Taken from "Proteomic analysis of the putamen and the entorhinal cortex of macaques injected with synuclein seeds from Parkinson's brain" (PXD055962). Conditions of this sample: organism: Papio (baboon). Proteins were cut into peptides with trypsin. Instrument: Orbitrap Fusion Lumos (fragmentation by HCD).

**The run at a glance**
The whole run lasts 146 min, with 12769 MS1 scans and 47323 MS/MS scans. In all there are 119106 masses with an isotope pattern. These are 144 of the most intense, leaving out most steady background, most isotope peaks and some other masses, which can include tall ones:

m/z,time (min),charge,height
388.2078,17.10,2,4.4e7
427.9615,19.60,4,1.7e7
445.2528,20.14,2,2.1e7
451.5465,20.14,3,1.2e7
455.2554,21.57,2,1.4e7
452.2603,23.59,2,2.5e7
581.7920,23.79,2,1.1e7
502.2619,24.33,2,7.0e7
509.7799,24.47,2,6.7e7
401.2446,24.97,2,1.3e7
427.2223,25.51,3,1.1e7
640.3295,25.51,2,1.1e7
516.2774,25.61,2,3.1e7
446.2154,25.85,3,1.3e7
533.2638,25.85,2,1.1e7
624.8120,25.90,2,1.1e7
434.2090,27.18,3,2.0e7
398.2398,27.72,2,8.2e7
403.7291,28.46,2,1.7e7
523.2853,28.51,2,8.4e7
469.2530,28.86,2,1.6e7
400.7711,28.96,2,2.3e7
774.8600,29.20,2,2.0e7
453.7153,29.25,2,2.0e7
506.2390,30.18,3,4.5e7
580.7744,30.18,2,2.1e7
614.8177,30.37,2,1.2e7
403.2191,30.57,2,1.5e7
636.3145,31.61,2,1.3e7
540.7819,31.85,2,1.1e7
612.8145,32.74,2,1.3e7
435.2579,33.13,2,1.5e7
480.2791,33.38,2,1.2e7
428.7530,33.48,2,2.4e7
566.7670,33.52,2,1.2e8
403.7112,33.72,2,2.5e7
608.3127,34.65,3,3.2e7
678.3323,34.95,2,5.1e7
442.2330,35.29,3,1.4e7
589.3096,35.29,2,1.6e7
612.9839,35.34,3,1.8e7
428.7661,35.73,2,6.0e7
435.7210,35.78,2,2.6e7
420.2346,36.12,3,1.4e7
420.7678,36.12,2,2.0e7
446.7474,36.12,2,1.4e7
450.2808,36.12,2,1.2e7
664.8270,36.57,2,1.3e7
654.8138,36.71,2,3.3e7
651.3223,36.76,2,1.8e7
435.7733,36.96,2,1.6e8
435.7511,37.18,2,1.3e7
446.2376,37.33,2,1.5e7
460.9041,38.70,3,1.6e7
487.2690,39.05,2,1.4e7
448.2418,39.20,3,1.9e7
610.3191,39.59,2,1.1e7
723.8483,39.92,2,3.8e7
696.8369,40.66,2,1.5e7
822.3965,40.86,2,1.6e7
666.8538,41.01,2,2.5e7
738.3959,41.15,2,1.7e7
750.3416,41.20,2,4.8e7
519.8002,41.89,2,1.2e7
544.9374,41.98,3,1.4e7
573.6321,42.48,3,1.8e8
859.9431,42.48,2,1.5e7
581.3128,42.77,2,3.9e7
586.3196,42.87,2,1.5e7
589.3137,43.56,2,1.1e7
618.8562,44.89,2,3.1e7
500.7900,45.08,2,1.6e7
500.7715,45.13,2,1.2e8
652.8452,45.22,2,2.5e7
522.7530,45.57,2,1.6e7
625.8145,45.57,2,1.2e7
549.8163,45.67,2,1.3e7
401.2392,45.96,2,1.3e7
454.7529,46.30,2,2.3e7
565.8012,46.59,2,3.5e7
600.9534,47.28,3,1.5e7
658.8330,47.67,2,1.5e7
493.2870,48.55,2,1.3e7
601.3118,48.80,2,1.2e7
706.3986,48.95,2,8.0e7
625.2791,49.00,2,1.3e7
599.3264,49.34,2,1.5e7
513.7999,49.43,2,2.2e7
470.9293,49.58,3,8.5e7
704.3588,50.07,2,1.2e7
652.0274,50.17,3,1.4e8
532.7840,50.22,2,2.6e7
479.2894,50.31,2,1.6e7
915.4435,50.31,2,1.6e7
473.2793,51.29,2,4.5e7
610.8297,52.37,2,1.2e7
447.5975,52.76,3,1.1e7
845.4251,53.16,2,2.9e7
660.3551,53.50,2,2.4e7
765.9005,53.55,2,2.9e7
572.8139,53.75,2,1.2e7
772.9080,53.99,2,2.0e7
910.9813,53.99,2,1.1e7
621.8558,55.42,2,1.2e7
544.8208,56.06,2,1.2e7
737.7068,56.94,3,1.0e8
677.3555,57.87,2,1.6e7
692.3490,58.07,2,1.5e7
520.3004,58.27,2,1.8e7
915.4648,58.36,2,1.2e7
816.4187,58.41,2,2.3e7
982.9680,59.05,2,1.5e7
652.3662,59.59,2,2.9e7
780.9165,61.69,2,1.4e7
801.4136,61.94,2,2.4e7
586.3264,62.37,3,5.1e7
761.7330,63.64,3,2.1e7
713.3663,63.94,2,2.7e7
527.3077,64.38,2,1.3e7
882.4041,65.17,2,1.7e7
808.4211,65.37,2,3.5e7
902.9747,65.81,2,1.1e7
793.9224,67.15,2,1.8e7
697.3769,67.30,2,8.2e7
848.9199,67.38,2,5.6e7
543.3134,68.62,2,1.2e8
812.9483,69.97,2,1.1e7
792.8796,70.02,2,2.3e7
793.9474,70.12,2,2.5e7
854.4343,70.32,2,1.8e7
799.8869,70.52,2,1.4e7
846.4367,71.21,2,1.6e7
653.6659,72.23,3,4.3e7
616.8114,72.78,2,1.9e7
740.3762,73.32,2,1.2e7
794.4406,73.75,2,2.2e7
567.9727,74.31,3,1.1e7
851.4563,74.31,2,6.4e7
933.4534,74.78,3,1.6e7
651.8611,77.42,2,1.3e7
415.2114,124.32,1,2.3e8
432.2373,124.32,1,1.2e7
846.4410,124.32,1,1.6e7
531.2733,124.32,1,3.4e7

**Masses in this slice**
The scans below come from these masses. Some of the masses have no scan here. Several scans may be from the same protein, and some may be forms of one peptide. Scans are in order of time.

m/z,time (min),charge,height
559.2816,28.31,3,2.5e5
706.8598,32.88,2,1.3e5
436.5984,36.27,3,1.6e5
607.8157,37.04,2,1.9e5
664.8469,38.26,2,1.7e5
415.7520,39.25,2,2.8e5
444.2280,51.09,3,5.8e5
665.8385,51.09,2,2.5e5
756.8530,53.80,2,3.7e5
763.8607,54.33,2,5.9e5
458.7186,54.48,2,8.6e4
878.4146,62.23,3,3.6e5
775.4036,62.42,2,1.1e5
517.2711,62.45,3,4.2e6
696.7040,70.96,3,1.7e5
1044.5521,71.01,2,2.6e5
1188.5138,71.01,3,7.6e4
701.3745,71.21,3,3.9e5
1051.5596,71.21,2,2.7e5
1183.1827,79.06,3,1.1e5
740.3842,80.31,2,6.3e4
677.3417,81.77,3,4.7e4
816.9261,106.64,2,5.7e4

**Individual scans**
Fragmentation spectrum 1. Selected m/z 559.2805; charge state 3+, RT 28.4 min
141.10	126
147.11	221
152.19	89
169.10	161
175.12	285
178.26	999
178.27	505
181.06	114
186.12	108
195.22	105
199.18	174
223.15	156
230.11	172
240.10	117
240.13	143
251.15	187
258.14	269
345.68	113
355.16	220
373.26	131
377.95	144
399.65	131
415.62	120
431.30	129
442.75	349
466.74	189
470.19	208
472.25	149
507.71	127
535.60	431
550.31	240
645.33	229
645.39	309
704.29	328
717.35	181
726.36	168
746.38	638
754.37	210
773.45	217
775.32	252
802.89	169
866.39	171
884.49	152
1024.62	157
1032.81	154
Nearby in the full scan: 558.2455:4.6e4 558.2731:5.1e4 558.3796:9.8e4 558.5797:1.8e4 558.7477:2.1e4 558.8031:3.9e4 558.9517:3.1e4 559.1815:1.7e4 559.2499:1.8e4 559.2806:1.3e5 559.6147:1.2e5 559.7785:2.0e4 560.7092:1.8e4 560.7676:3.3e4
Identified fragments:
y1	147.11
y3	431.30
y5	645.39
y6	773.45
y13++	754.37
y14++	802.89
y14+++	535.60
b2	169.10
b7	704.29
b8	775.32
y7-NH3	884.49
y7-NH3++	442.75
y12-NH3++	717.35
a2	141.10
int PGAE	355.16
int PGAED	470.19
Top hit: APGAEDYAQQDVVK[+57.0215]K
Certainty: 65%
Lower-ranked matches: APGAEDYAQQDVVKK[+57.0215] (5%)

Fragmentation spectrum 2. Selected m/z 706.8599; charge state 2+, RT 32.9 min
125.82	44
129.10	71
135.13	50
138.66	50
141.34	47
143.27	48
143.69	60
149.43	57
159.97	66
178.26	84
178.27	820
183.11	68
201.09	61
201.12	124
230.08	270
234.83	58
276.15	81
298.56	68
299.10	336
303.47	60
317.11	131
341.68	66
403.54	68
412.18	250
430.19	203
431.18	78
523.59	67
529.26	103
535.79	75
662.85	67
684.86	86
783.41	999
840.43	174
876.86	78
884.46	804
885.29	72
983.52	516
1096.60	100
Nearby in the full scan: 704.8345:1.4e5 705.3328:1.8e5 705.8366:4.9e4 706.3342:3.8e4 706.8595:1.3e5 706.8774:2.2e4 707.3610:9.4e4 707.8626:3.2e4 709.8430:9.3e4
Identified fragments:
y7	783.41
y8	884.46
y9	983.52
y10	1096.60
b2	230.08
b3	317.11
b4	430.19
b5	529.26
b3-H2O	299.10
b4-H2O	412.18
int SL-H2O	183.11
int SL	201.12
Top hit: NDSLVTPSPQQAR
Certainty: 90%

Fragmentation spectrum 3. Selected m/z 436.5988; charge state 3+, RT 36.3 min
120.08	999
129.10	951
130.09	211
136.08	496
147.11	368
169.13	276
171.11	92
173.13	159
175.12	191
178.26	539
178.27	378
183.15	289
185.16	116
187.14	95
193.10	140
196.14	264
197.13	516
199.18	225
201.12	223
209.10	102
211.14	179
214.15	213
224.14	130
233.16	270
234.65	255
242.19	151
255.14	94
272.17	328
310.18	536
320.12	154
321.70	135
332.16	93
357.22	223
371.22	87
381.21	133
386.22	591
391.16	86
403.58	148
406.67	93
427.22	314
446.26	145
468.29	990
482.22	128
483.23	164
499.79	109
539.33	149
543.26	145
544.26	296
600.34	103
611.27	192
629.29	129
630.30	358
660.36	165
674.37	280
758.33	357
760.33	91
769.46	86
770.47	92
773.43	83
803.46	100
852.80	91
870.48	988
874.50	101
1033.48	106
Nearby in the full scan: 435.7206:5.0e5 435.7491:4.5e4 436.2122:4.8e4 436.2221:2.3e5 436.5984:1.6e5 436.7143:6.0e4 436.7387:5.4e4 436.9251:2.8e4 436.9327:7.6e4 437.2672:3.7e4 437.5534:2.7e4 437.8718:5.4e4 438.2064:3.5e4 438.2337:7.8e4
Identified fragments:
y1	175.12
y2	272.17
y4	468.29
y4++	234.65
y5	539.33
y7	773.43
y8	870.48
y9++	499.79
y11+++	403.58
b2	197.13
b7	769.46
y2-NH3	255.14
b4-NH3++	211.14
a2	169.13
int PYA	332.16
Y immonium	136.08
Top hit: VPLKPYAAPVPR
Certainty: 99%

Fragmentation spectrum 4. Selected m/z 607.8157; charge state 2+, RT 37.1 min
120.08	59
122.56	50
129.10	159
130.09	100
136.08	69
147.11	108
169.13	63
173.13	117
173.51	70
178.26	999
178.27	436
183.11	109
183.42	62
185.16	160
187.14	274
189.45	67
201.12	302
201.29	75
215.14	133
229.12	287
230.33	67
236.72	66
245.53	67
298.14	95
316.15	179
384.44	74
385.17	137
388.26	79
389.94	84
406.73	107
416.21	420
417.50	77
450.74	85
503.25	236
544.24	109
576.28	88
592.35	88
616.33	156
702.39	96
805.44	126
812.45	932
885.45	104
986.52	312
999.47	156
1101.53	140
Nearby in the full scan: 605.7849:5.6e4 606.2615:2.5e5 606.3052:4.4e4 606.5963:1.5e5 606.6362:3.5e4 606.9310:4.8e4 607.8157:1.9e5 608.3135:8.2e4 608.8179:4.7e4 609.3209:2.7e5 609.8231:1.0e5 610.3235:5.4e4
Identified fragments:
y1	147.11
y4	416.21
y5	503.25
y6	616.33
y8	812.45
y8++	406.73
y10	986.52
y11	1101.53
b2	229.12
b3	316.15
y1-H2O	129.10
y1-NH3	130.09
b3-H2O	298.14
b4-H2O	385.17
a2	201.12
Top hit: LDSSPVLSPGDK
Certainty: 99%

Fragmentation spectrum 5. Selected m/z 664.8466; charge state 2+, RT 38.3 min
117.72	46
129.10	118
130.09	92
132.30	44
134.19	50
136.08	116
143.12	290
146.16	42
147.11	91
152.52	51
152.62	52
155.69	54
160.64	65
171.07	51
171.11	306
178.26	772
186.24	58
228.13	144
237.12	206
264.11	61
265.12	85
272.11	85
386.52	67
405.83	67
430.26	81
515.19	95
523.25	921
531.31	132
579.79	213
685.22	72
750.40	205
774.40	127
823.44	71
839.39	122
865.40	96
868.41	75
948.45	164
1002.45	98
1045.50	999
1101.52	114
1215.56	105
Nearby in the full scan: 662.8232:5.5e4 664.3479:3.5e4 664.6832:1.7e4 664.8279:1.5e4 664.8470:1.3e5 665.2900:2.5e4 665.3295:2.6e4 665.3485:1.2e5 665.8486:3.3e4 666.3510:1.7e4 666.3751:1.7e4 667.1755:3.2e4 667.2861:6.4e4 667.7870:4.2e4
Identified fragments:
y1	147.11
y4	430.26
y5	531.31
y7	774.40
y8	948.45
y9	1045.50
y9++	523.25
y10++	579.79
b2	171.11
y1-H2O	129.10
y1-NH3	130.09
a2	143.12
int PC[+71.0371]	272.11
int PC[+71.0371]QD	515.19
Top hit: AVLPC[+71.0371]QDTPSVK
Certainty: 90%

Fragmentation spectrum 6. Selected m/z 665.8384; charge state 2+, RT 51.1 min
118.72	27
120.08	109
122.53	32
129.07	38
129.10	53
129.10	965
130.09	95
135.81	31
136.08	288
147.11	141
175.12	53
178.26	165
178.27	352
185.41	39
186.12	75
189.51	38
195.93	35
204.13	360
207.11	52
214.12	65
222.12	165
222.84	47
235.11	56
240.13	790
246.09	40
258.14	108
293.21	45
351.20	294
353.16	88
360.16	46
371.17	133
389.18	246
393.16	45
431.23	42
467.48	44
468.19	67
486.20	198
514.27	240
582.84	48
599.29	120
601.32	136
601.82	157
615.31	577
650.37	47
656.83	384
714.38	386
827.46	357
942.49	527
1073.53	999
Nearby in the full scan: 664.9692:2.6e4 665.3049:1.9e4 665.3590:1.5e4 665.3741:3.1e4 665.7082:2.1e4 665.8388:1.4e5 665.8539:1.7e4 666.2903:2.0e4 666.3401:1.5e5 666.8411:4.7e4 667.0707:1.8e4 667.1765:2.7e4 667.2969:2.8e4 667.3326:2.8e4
Identified fragments:
y1	147.11
y2	204.13
y3	351.20
y4	514.27
y5	615.31
y6	714.38
y7	827.46
y8	942.49
y9	1073.53
y10++	601.32
b2	258.14
b3	389.18
y1-H2O	129.10
y1-NH3	130.09
y2-H2O	186.12
b2-H2O	240.13
b3-H2O	371.17
b4-H2O	486.20
b5-H2O	599.29
precursor-H2O++	656.83
int MDL	360.16
F immonium	120.08
Y immonium	136.08
y10++ isotope	601.82
Top hit: EKMDLVTYFGK
Certainty: 99%

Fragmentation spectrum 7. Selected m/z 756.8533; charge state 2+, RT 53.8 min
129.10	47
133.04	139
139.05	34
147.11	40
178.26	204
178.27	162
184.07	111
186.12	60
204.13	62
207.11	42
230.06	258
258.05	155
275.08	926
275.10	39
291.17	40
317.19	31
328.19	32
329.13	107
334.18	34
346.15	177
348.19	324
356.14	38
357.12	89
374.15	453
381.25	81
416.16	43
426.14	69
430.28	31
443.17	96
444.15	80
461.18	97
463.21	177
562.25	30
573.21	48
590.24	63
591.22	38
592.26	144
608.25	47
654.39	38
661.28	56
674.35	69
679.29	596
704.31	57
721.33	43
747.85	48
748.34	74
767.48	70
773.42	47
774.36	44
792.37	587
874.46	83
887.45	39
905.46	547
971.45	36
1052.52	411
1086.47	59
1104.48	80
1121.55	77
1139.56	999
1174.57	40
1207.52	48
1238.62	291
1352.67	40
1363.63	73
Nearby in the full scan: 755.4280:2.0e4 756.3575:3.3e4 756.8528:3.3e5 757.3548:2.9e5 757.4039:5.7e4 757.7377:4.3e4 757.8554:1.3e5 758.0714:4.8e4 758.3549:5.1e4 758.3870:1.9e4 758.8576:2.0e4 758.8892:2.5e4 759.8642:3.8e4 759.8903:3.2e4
Identified fragments:
y1	147.11
y2	204.13
y3	291.17
y4	348.19
y5	463.21
y6	592.26
y7	679.29
y8	792.37
y9	905.46
y10	1052.52
y11	1139.56
y12	1238.62
y13	1352.67
b2	275.08
b3	374.15
b4	461.18
b5	608.25
b6	721.33
y1-H2O	129.10
y2-H2O	186.12
y7-H2O	661.28
y8-H2O	774.36
y9-H2O	887.45
y11-H2O	1121.55
b2-NH3	258.05
b3-H2O	356.14
b3-NH3	357.12
b4-H2O	443.17
b4-NH3	444.15
b5-H2O	590.24
b5-NH3	591.22
b6-NH3	704.31
a1	133.04
a3	346.15
precursor-H2O++	747.85
precursor-NH3++	748.34
int VSF	334.18
Top hit: C[+57.0215]NVSFLLSEDGSGK
Certainty: 99%

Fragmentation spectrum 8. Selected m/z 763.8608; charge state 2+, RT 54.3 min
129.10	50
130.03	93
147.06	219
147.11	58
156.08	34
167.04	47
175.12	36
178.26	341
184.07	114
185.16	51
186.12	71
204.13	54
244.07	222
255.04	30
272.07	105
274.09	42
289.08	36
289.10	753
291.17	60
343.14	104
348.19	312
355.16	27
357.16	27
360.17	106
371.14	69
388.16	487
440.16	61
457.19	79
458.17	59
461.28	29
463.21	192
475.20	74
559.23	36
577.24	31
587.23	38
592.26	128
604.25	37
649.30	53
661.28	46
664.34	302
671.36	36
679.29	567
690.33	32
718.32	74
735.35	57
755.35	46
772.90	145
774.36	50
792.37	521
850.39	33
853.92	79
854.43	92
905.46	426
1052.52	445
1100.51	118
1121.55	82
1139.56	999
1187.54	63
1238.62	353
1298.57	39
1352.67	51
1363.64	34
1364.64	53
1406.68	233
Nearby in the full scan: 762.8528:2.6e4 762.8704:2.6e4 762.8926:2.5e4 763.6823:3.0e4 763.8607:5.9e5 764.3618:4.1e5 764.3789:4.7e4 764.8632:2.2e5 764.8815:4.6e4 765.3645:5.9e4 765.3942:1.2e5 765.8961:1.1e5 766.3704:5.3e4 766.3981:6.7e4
Compared with scan 7, this peptide measures about 14.02 Da heavier. The peaks in common include scan 7's y6, y7, y8, y9, y10, y11, y12 and y13. Shifted by that mass: that scan's b2 to 289.10, b3 to 388.16, b4 to 475.20, b6 to 735.35.
Identified fragments:
y1	147.11
y2	204.13
y3	291.17
y4	348.19
y5	463.21
y6	592.26
y7	679.29
y8	792.37
y9	905.46
y10	1052.52
y11	1139.56
y12	1238.62
y13	1352.67
b2	289.10
b3	388.16
b4	475.20
b6	735.35
y1-H2O	129.10
y2-H2O	186.12
y7-H2O	661.28
y8-H2O	774.36
y11-H2O	1121.55
b2-NH3	272.07
b3-NH3	371.14
b4-H2O	457.19
b4-NH3	458.17
b5-H2O	604.25
b6-NH3	718.32
a1	147.06
a3	360.17
precursor-NH3++	755.35
int SFLL	461.28
Top hit: C[+71.0371]NVSFLLSEDGSGK
Certainty: 90%

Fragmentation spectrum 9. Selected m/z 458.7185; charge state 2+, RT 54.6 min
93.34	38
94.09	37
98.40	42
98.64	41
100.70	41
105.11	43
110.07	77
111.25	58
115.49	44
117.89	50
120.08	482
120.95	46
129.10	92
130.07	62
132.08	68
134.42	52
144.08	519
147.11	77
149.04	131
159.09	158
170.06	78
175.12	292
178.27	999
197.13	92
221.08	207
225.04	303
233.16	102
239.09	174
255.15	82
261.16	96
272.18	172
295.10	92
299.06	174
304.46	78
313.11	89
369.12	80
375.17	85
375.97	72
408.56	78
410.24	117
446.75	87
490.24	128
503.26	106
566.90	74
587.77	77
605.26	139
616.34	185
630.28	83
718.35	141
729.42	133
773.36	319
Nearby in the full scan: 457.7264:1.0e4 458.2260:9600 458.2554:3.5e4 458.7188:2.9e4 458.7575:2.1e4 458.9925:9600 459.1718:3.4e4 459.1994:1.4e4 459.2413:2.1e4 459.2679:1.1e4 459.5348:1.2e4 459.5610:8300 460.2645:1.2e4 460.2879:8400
Identified fragments: no assignments
Top hit: no confident match

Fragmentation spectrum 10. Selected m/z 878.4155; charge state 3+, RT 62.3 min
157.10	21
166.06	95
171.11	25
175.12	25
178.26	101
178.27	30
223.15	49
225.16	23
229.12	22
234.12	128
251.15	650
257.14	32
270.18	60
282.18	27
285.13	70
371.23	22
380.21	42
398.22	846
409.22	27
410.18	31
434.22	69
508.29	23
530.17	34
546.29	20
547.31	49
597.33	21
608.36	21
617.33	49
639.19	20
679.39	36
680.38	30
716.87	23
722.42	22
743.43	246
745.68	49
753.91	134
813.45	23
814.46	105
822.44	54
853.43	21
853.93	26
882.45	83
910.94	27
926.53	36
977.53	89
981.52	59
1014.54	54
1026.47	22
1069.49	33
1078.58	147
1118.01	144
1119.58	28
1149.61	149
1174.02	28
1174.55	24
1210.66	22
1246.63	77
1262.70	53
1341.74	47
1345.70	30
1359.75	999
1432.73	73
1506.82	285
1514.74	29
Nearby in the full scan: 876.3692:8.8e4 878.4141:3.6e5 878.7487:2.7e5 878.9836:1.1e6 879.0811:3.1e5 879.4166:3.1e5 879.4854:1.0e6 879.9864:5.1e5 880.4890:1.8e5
Identified fragments:
y1	175.12
y3	409.22
y4	508.29
y6	722.42
y7	882.45
y8	981.52
y10	1246.63
y11	1345.70
y12	1432.73
y12++	716.87
y14++	853.43
y15++	910.94
y18++	1069.49
y19++	1118.01
b2	171.11
b3	270.18
y20-NH3++	1174.02
y14++ isotope	853.93
Top hit: LGVEPSDDDC[+71.0371]VSVQHVC[+57.0215]TIVSFR
Certainty: 40%

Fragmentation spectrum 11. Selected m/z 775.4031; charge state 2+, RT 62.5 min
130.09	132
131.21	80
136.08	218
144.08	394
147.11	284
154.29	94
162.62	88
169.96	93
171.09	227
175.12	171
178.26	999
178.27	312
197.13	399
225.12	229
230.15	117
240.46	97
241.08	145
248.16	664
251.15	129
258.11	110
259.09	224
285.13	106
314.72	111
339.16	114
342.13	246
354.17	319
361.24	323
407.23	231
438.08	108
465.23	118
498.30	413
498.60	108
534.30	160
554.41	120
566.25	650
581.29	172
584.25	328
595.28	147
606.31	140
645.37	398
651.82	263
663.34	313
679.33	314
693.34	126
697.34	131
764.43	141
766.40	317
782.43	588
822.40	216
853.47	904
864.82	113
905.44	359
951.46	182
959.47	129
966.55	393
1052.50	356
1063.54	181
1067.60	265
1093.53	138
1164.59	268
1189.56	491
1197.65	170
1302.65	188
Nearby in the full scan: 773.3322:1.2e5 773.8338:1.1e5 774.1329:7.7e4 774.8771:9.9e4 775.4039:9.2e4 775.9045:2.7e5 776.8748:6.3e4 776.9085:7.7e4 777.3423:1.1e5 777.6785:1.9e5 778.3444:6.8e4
Identified fragments:
y1	147.11
y2	248.16
y3	361.24
y4	498.30
y5	645.37
y6	782.43
y7	853.47
y8	966.55
y9	1067.60
y9++	534.30
y11++	663.34
b2	225.12
b3	354.17
b5	584.25
b6	697.34
b8	905.44
b9	1052.50
b10	1189.56
b10++	595.28
b11	1302.65
b11++	651.82
y1-NH3	130.09
y2-H2O	230.15
y6-H2O	764.43
b5-H2O	566.25
b6-H2O	679.33
b12-H2O++	693.34
a2	197.13
precursor-H2O++	766.40
int EE-H2O	241.08
int HL	251.15
int EE	259.09
int HF	285.13
Top hit: [-17.0265]-QIEETLAHFHLTK
Certainty: 99%

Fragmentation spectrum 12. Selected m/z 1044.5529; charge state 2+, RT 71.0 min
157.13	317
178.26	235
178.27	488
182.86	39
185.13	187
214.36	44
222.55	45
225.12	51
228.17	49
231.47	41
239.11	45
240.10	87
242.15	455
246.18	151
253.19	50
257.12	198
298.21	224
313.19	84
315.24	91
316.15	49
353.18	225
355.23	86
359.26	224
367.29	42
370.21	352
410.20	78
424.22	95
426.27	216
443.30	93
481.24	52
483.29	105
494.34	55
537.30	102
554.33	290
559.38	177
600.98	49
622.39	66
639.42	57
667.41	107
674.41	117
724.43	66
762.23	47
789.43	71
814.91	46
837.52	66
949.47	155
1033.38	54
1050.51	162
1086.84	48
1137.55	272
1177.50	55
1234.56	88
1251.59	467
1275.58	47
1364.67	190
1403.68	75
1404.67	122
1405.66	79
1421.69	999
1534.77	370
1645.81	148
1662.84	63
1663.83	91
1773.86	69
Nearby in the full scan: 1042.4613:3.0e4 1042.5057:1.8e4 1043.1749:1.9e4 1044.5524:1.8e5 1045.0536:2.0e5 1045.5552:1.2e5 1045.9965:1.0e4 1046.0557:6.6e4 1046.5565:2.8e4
Identified fragments:
y2	246.18
y3	359.26
y5	559.38
y6	674.41
y7	789.43
y8	949.47
y9	1050.51
y10	1137.55
y11	1251.59
y12	1364.67
y13	1421.69
y14	1534.77
y15	1662.84
b2	185.13
b3	298.21
b4	426.27
b5	554.33
b6	667.41
b7	724.43
b8	837.52
y2-H2O	228.17
y11-NH3	1234.56
y13-H2O	1403.68
y13-NH3	1404.67
y15-NH3	1645.81
y16-NH3	1773.86
b5-NH3	537.30
a2	157.13
a6	639.42
int LQ	242.15
int QQ	257.12
int DSI	316.15
int ILQ	355.23
int LQQ	370.21
int ILQQ	483.29
y15 isotope	1663.83
Top hit: AILQQLGLNSTC[+57.0215]DDSILVK
Certainty: 99%

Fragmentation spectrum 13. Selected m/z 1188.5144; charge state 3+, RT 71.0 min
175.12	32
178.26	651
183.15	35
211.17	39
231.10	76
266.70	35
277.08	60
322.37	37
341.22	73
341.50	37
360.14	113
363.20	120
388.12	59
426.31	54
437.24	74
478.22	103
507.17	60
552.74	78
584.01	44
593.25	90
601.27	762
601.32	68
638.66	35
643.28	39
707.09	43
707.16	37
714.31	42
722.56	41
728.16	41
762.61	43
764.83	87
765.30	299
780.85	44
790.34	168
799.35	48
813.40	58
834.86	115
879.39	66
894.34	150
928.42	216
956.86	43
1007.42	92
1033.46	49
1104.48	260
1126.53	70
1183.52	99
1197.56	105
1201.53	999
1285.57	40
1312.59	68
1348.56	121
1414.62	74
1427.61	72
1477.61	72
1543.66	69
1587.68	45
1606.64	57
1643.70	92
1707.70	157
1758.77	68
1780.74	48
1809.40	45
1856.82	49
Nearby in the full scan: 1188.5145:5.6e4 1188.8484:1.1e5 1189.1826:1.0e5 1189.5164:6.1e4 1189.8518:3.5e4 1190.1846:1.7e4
Identified fragments:
y1	175.12
y3	363.20
y4	478.22
y5	593.25
y7	765.30
y8	894.34
y9	1007.42
y10	1104.48
y10++	552.74
y11	1201.53
y11++	601.27
y12	1348.56
y13	1477.61
y14	1606.64
y15	1707.70
b4	341.22
b8	813.40
b9	928.42
b11	1126.53
b12	1197.56
b13	1312.59
b14	1427.61
b19	1856.82
y11-H2O	1183.52
y15-CH4SO	1643.70
int TE	231.10
int EM[+15.9949]	277.08
int TEE	360.14
int PPLE	437.24
int TEEM[+15.9949]	507.17
Top hit: LGLGIDEDDPTADDTSAAVTEEM[+15.9949]PPLEGDDDTSR
Certainty: 99%

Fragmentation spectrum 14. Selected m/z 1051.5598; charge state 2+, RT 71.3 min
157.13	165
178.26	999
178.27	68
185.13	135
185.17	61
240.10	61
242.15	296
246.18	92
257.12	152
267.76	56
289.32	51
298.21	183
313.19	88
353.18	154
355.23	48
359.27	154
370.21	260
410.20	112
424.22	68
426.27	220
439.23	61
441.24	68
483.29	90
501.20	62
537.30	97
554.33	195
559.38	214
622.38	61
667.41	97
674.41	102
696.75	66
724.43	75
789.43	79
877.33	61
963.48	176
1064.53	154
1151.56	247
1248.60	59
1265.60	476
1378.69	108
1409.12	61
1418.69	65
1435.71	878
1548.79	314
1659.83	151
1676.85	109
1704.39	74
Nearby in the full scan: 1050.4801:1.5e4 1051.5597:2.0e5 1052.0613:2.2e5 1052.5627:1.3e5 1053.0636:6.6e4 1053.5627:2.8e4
Against scan 12, the neutral mass is about 14.01 Da heavier. Shared peaks include scan 12's b5, b6, b7, y2, y3, y5, y6 and y7. Shifted by that mass: that scan's y8 to 963.48, y9 to 1064.53, y10 to 1151.56, y11 to 1265.60, y12 to 1378.69.
Identified fragments:
y2	246.18
y3	359.27
y5	559.38
y6	674.41
y7	789.43
y8	963.48
y9	1064.53
y10	1151.56
y11	1265.60
y12	1378.69
y13	1435.71
y14	1548.79
y15	1676.85
b2	185.13
b3	298.21
b4	426.27
b5	554.33
b6	667.41
b7	724.43
y13-NH3	1418.69
y15-NH3	1659.83
b5-NH3	537.30
a2	157.13
int LQ	242.15
int QQ	257.12
int ILQ	355.23
int LQQ	370.21
int ILQQ	483.29
Top hit: AILQQLGLNSTC[+71.0371]DDSILVK
Certainty: 90%

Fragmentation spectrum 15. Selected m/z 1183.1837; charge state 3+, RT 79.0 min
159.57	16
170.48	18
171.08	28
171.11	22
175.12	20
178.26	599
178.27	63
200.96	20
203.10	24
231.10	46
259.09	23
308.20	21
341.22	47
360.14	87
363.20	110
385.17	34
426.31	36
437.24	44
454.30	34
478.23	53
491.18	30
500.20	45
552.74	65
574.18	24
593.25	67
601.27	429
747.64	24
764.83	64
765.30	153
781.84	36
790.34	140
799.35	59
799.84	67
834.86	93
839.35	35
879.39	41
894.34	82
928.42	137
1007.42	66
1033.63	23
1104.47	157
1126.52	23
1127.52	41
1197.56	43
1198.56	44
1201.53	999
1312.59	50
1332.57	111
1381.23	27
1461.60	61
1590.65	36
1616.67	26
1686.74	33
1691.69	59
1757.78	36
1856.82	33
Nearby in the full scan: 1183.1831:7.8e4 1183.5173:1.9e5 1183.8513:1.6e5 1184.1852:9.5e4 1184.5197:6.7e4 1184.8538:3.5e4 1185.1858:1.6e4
Relative to scan 13, the neutral mass is about 15.99 Da lighter. The peaks in common include that scan's y5, y7, y8, y9, y10, y10++, y11 and y11++. Shifted by that mass: scan 13's y12 to 1332.57, y13 to 1461.60, y14 to 1590.65, y15 to 1691.69.
Identified fragments:
y1	175.12
y3	363.20
y4	478.23
y5	593.25
y7	765.30
y8	894.34
y9	1007.42
y10	1104.47
y10++	552.74
y11	1201.53
y11++	601.27
y12	1332.57
y13	1461.60
y14	1590.65
y15	1691.69
b2	171.11
b4	341.22
b5	454.30
b9	928.42
b11	1126.52
b12	1197.56
b13	1312.59
b17	1686.74
b18	1757.78
b19	1856.82
a5	426.31
int TE-CO	203.10
int TE	231.10
int EE	259.09
int PPL	308.20
int TEE	360.14
int DPTA	385.17
int PPLE	437.24
int TEEM	491.18
int PTADD	500.20
b12 isotope	1198.56
Top hit: LGLGIDEDDPTADDTSAAVTEEMPPLEGDDDTSR
Certainty: 99%

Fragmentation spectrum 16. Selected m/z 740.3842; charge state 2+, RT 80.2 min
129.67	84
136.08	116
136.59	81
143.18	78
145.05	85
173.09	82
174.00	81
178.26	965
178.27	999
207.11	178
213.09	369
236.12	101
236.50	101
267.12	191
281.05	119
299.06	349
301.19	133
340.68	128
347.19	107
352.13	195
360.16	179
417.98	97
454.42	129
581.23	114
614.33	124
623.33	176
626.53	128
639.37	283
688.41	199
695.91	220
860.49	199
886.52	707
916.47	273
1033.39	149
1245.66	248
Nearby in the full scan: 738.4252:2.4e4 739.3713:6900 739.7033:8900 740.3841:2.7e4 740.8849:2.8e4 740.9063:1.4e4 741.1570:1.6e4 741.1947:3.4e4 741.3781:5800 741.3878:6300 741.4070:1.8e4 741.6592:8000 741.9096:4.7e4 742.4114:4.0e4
Identified fragments:
y6	688.41
y8	886.52
y11	1245.66
y11++	623.33
y11-H2O++	614.33
a2	207.11
int FPD	360.16
Top hit: SFPDFPTPGVLFR
Certainty: 90%

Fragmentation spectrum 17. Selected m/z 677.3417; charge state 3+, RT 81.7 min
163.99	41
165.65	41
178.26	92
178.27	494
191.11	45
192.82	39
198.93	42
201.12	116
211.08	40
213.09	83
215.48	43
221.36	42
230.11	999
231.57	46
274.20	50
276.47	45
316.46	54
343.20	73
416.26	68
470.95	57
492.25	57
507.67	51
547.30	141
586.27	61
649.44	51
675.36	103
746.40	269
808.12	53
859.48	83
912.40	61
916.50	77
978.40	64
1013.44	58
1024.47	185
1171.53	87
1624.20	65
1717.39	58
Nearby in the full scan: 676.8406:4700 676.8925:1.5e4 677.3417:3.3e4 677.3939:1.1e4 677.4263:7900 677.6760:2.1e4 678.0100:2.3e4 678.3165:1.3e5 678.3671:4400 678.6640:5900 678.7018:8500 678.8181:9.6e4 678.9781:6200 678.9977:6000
Identified fragments:
y3	416.26
y4	547.30
y5	675.36
y6	746.40
y7	859.48
b9	1024.47
b10	1171.53
b10++	586.27
a2	201.12
Top hit: DLSSHQLNEFLAQMLQR
Certainty: 90%

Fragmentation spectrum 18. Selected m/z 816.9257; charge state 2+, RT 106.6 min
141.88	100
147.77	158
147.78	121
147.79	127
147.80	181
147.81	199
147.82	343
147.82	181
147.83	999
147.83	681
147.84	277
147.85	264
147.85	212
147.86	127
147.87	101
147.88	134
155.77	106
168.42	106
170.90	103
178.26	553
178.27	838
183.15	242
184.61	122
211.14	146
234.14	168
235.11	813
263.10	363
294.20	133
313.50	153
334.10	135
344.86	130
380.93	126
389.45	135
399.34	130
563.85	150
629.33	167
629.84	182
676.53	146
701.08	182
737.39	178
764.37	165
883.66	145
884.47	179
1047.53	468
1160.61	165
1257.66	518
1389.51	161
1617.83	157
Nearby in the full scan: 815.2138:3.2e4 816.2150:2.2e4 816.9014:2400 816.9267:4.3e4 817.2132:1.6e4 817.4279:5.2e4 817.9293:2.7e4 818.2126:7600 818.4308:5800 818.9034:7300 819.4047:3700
Identified fragments:
y2	234.14
y6	737.39
y7	884.47
y8	1047.53
y9	1160.61
y10	1257.66
y10++	629.33
b2	263.10
a2	235.11
int PLYFGW	764.37
y10++ isotope	629.84
Top hit: DFLPLYFGWFLSK
Certainty: 99%

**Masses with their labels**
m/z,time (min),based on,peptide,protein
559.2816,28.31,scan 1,APGAEDYAQQDVVK[+57.0215]K (uncertain),"CNP, if the peptide is right"
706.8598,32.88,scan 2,NDSLVTPSPQQAR,MFF
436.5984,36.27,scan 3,VPLKPYAAPVPR,MINK1
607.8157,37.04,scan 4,LDSSPVLSPGDK,MINK1
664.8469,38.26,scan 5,AVLPC[+71.0371]QDTPSVK,LTA4H
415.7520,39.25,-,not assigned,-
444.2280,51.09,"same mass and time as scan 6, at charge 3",EKMDLVTYFGK,CNP
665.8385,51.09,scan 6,EKMDLVTYFGK,CNP
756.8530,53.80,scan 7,C[+57.0215]NVSFLLSEDGSGK,HK1
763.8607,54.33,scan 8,C[+71.0371]NVSFLLSEDGSGK,HK1
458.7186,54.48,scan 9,not assigned,-
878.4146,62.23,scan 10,LGVEPSDDDC[+71.0371]VSVQHVC[+57.0215]TIVSFR (only a guess),"HK1, if the peptide is right"
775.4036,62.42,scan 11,[-17.0265]-QIEETLAHFHLTK,HK1
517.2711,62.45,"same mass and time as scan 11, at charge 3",[-17.0265]-QIEETLAHFHLTK,HK1
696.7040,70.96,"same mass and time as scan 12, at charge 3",AILQQLGLNSTC[+57.0215]DDSILVK,HK1
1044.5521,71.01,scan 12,AILQQLGLNSTC[+57.0215]DDSILVK,HK1
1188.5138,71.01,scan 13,LGLGIDEDDPTADDTSAAVTEEM[+15.9949]PPLEGDDDTSR,HSP90AA1
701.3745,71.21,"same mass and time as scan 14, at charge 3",AILQQLGLNSTC[+71.0371]DDSILVK,HK1
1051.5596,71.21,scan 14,AILQQLGLNSTC[+71.0371]DDSILVK,HK1
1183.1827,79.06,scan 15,LGLGIDEDDPTADDTSAAVTEEMPPLEGDDDTSR,HSP90AA1
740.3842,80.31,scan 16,SFPDFPTPGVLFR,Adenine phosphoribosyltransferase (A0A096MNR2)
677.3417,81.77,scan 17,DLSSHQLNEFLAQMLQR,LTA4H
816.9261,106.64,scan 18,DFLPLYFGWFLSK,CNP

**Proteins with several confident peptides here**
- Scans 3 and 4: 2 peptides of non-specific serine/threonine protein kinase (MINK1, A0A096P2H5, Papio anubis). These scans cover residues 587-598 and 775-786 of its 1340 residues.
- Scans 5 and 17: 2 peptides of Leukotriene A(4) hydrolase (LTA4H, A0A8I5NWJ3, Papio anubis). These scans cover residues 143-154 and 494-510 of its 611 residues.
- Scans 6 and 18: 2 peptides of 2',3'-cyclic-nucleotide 3'-phosphodiesterase (CNP, A0A096P5R1, Papio anubis). These scans cover residues 184-196 and 234-244 of its 421 residues. Scan 1 may belong here too.
- Scans 7, 8, 11, 12 and 14: 3 peptides of hexokinase (HK1, A0A096P4Z4, Papio anubis). These scans cover residues 469-481, 802-820 and 886-899 of its 917 residues. Scan 10 may belong here too.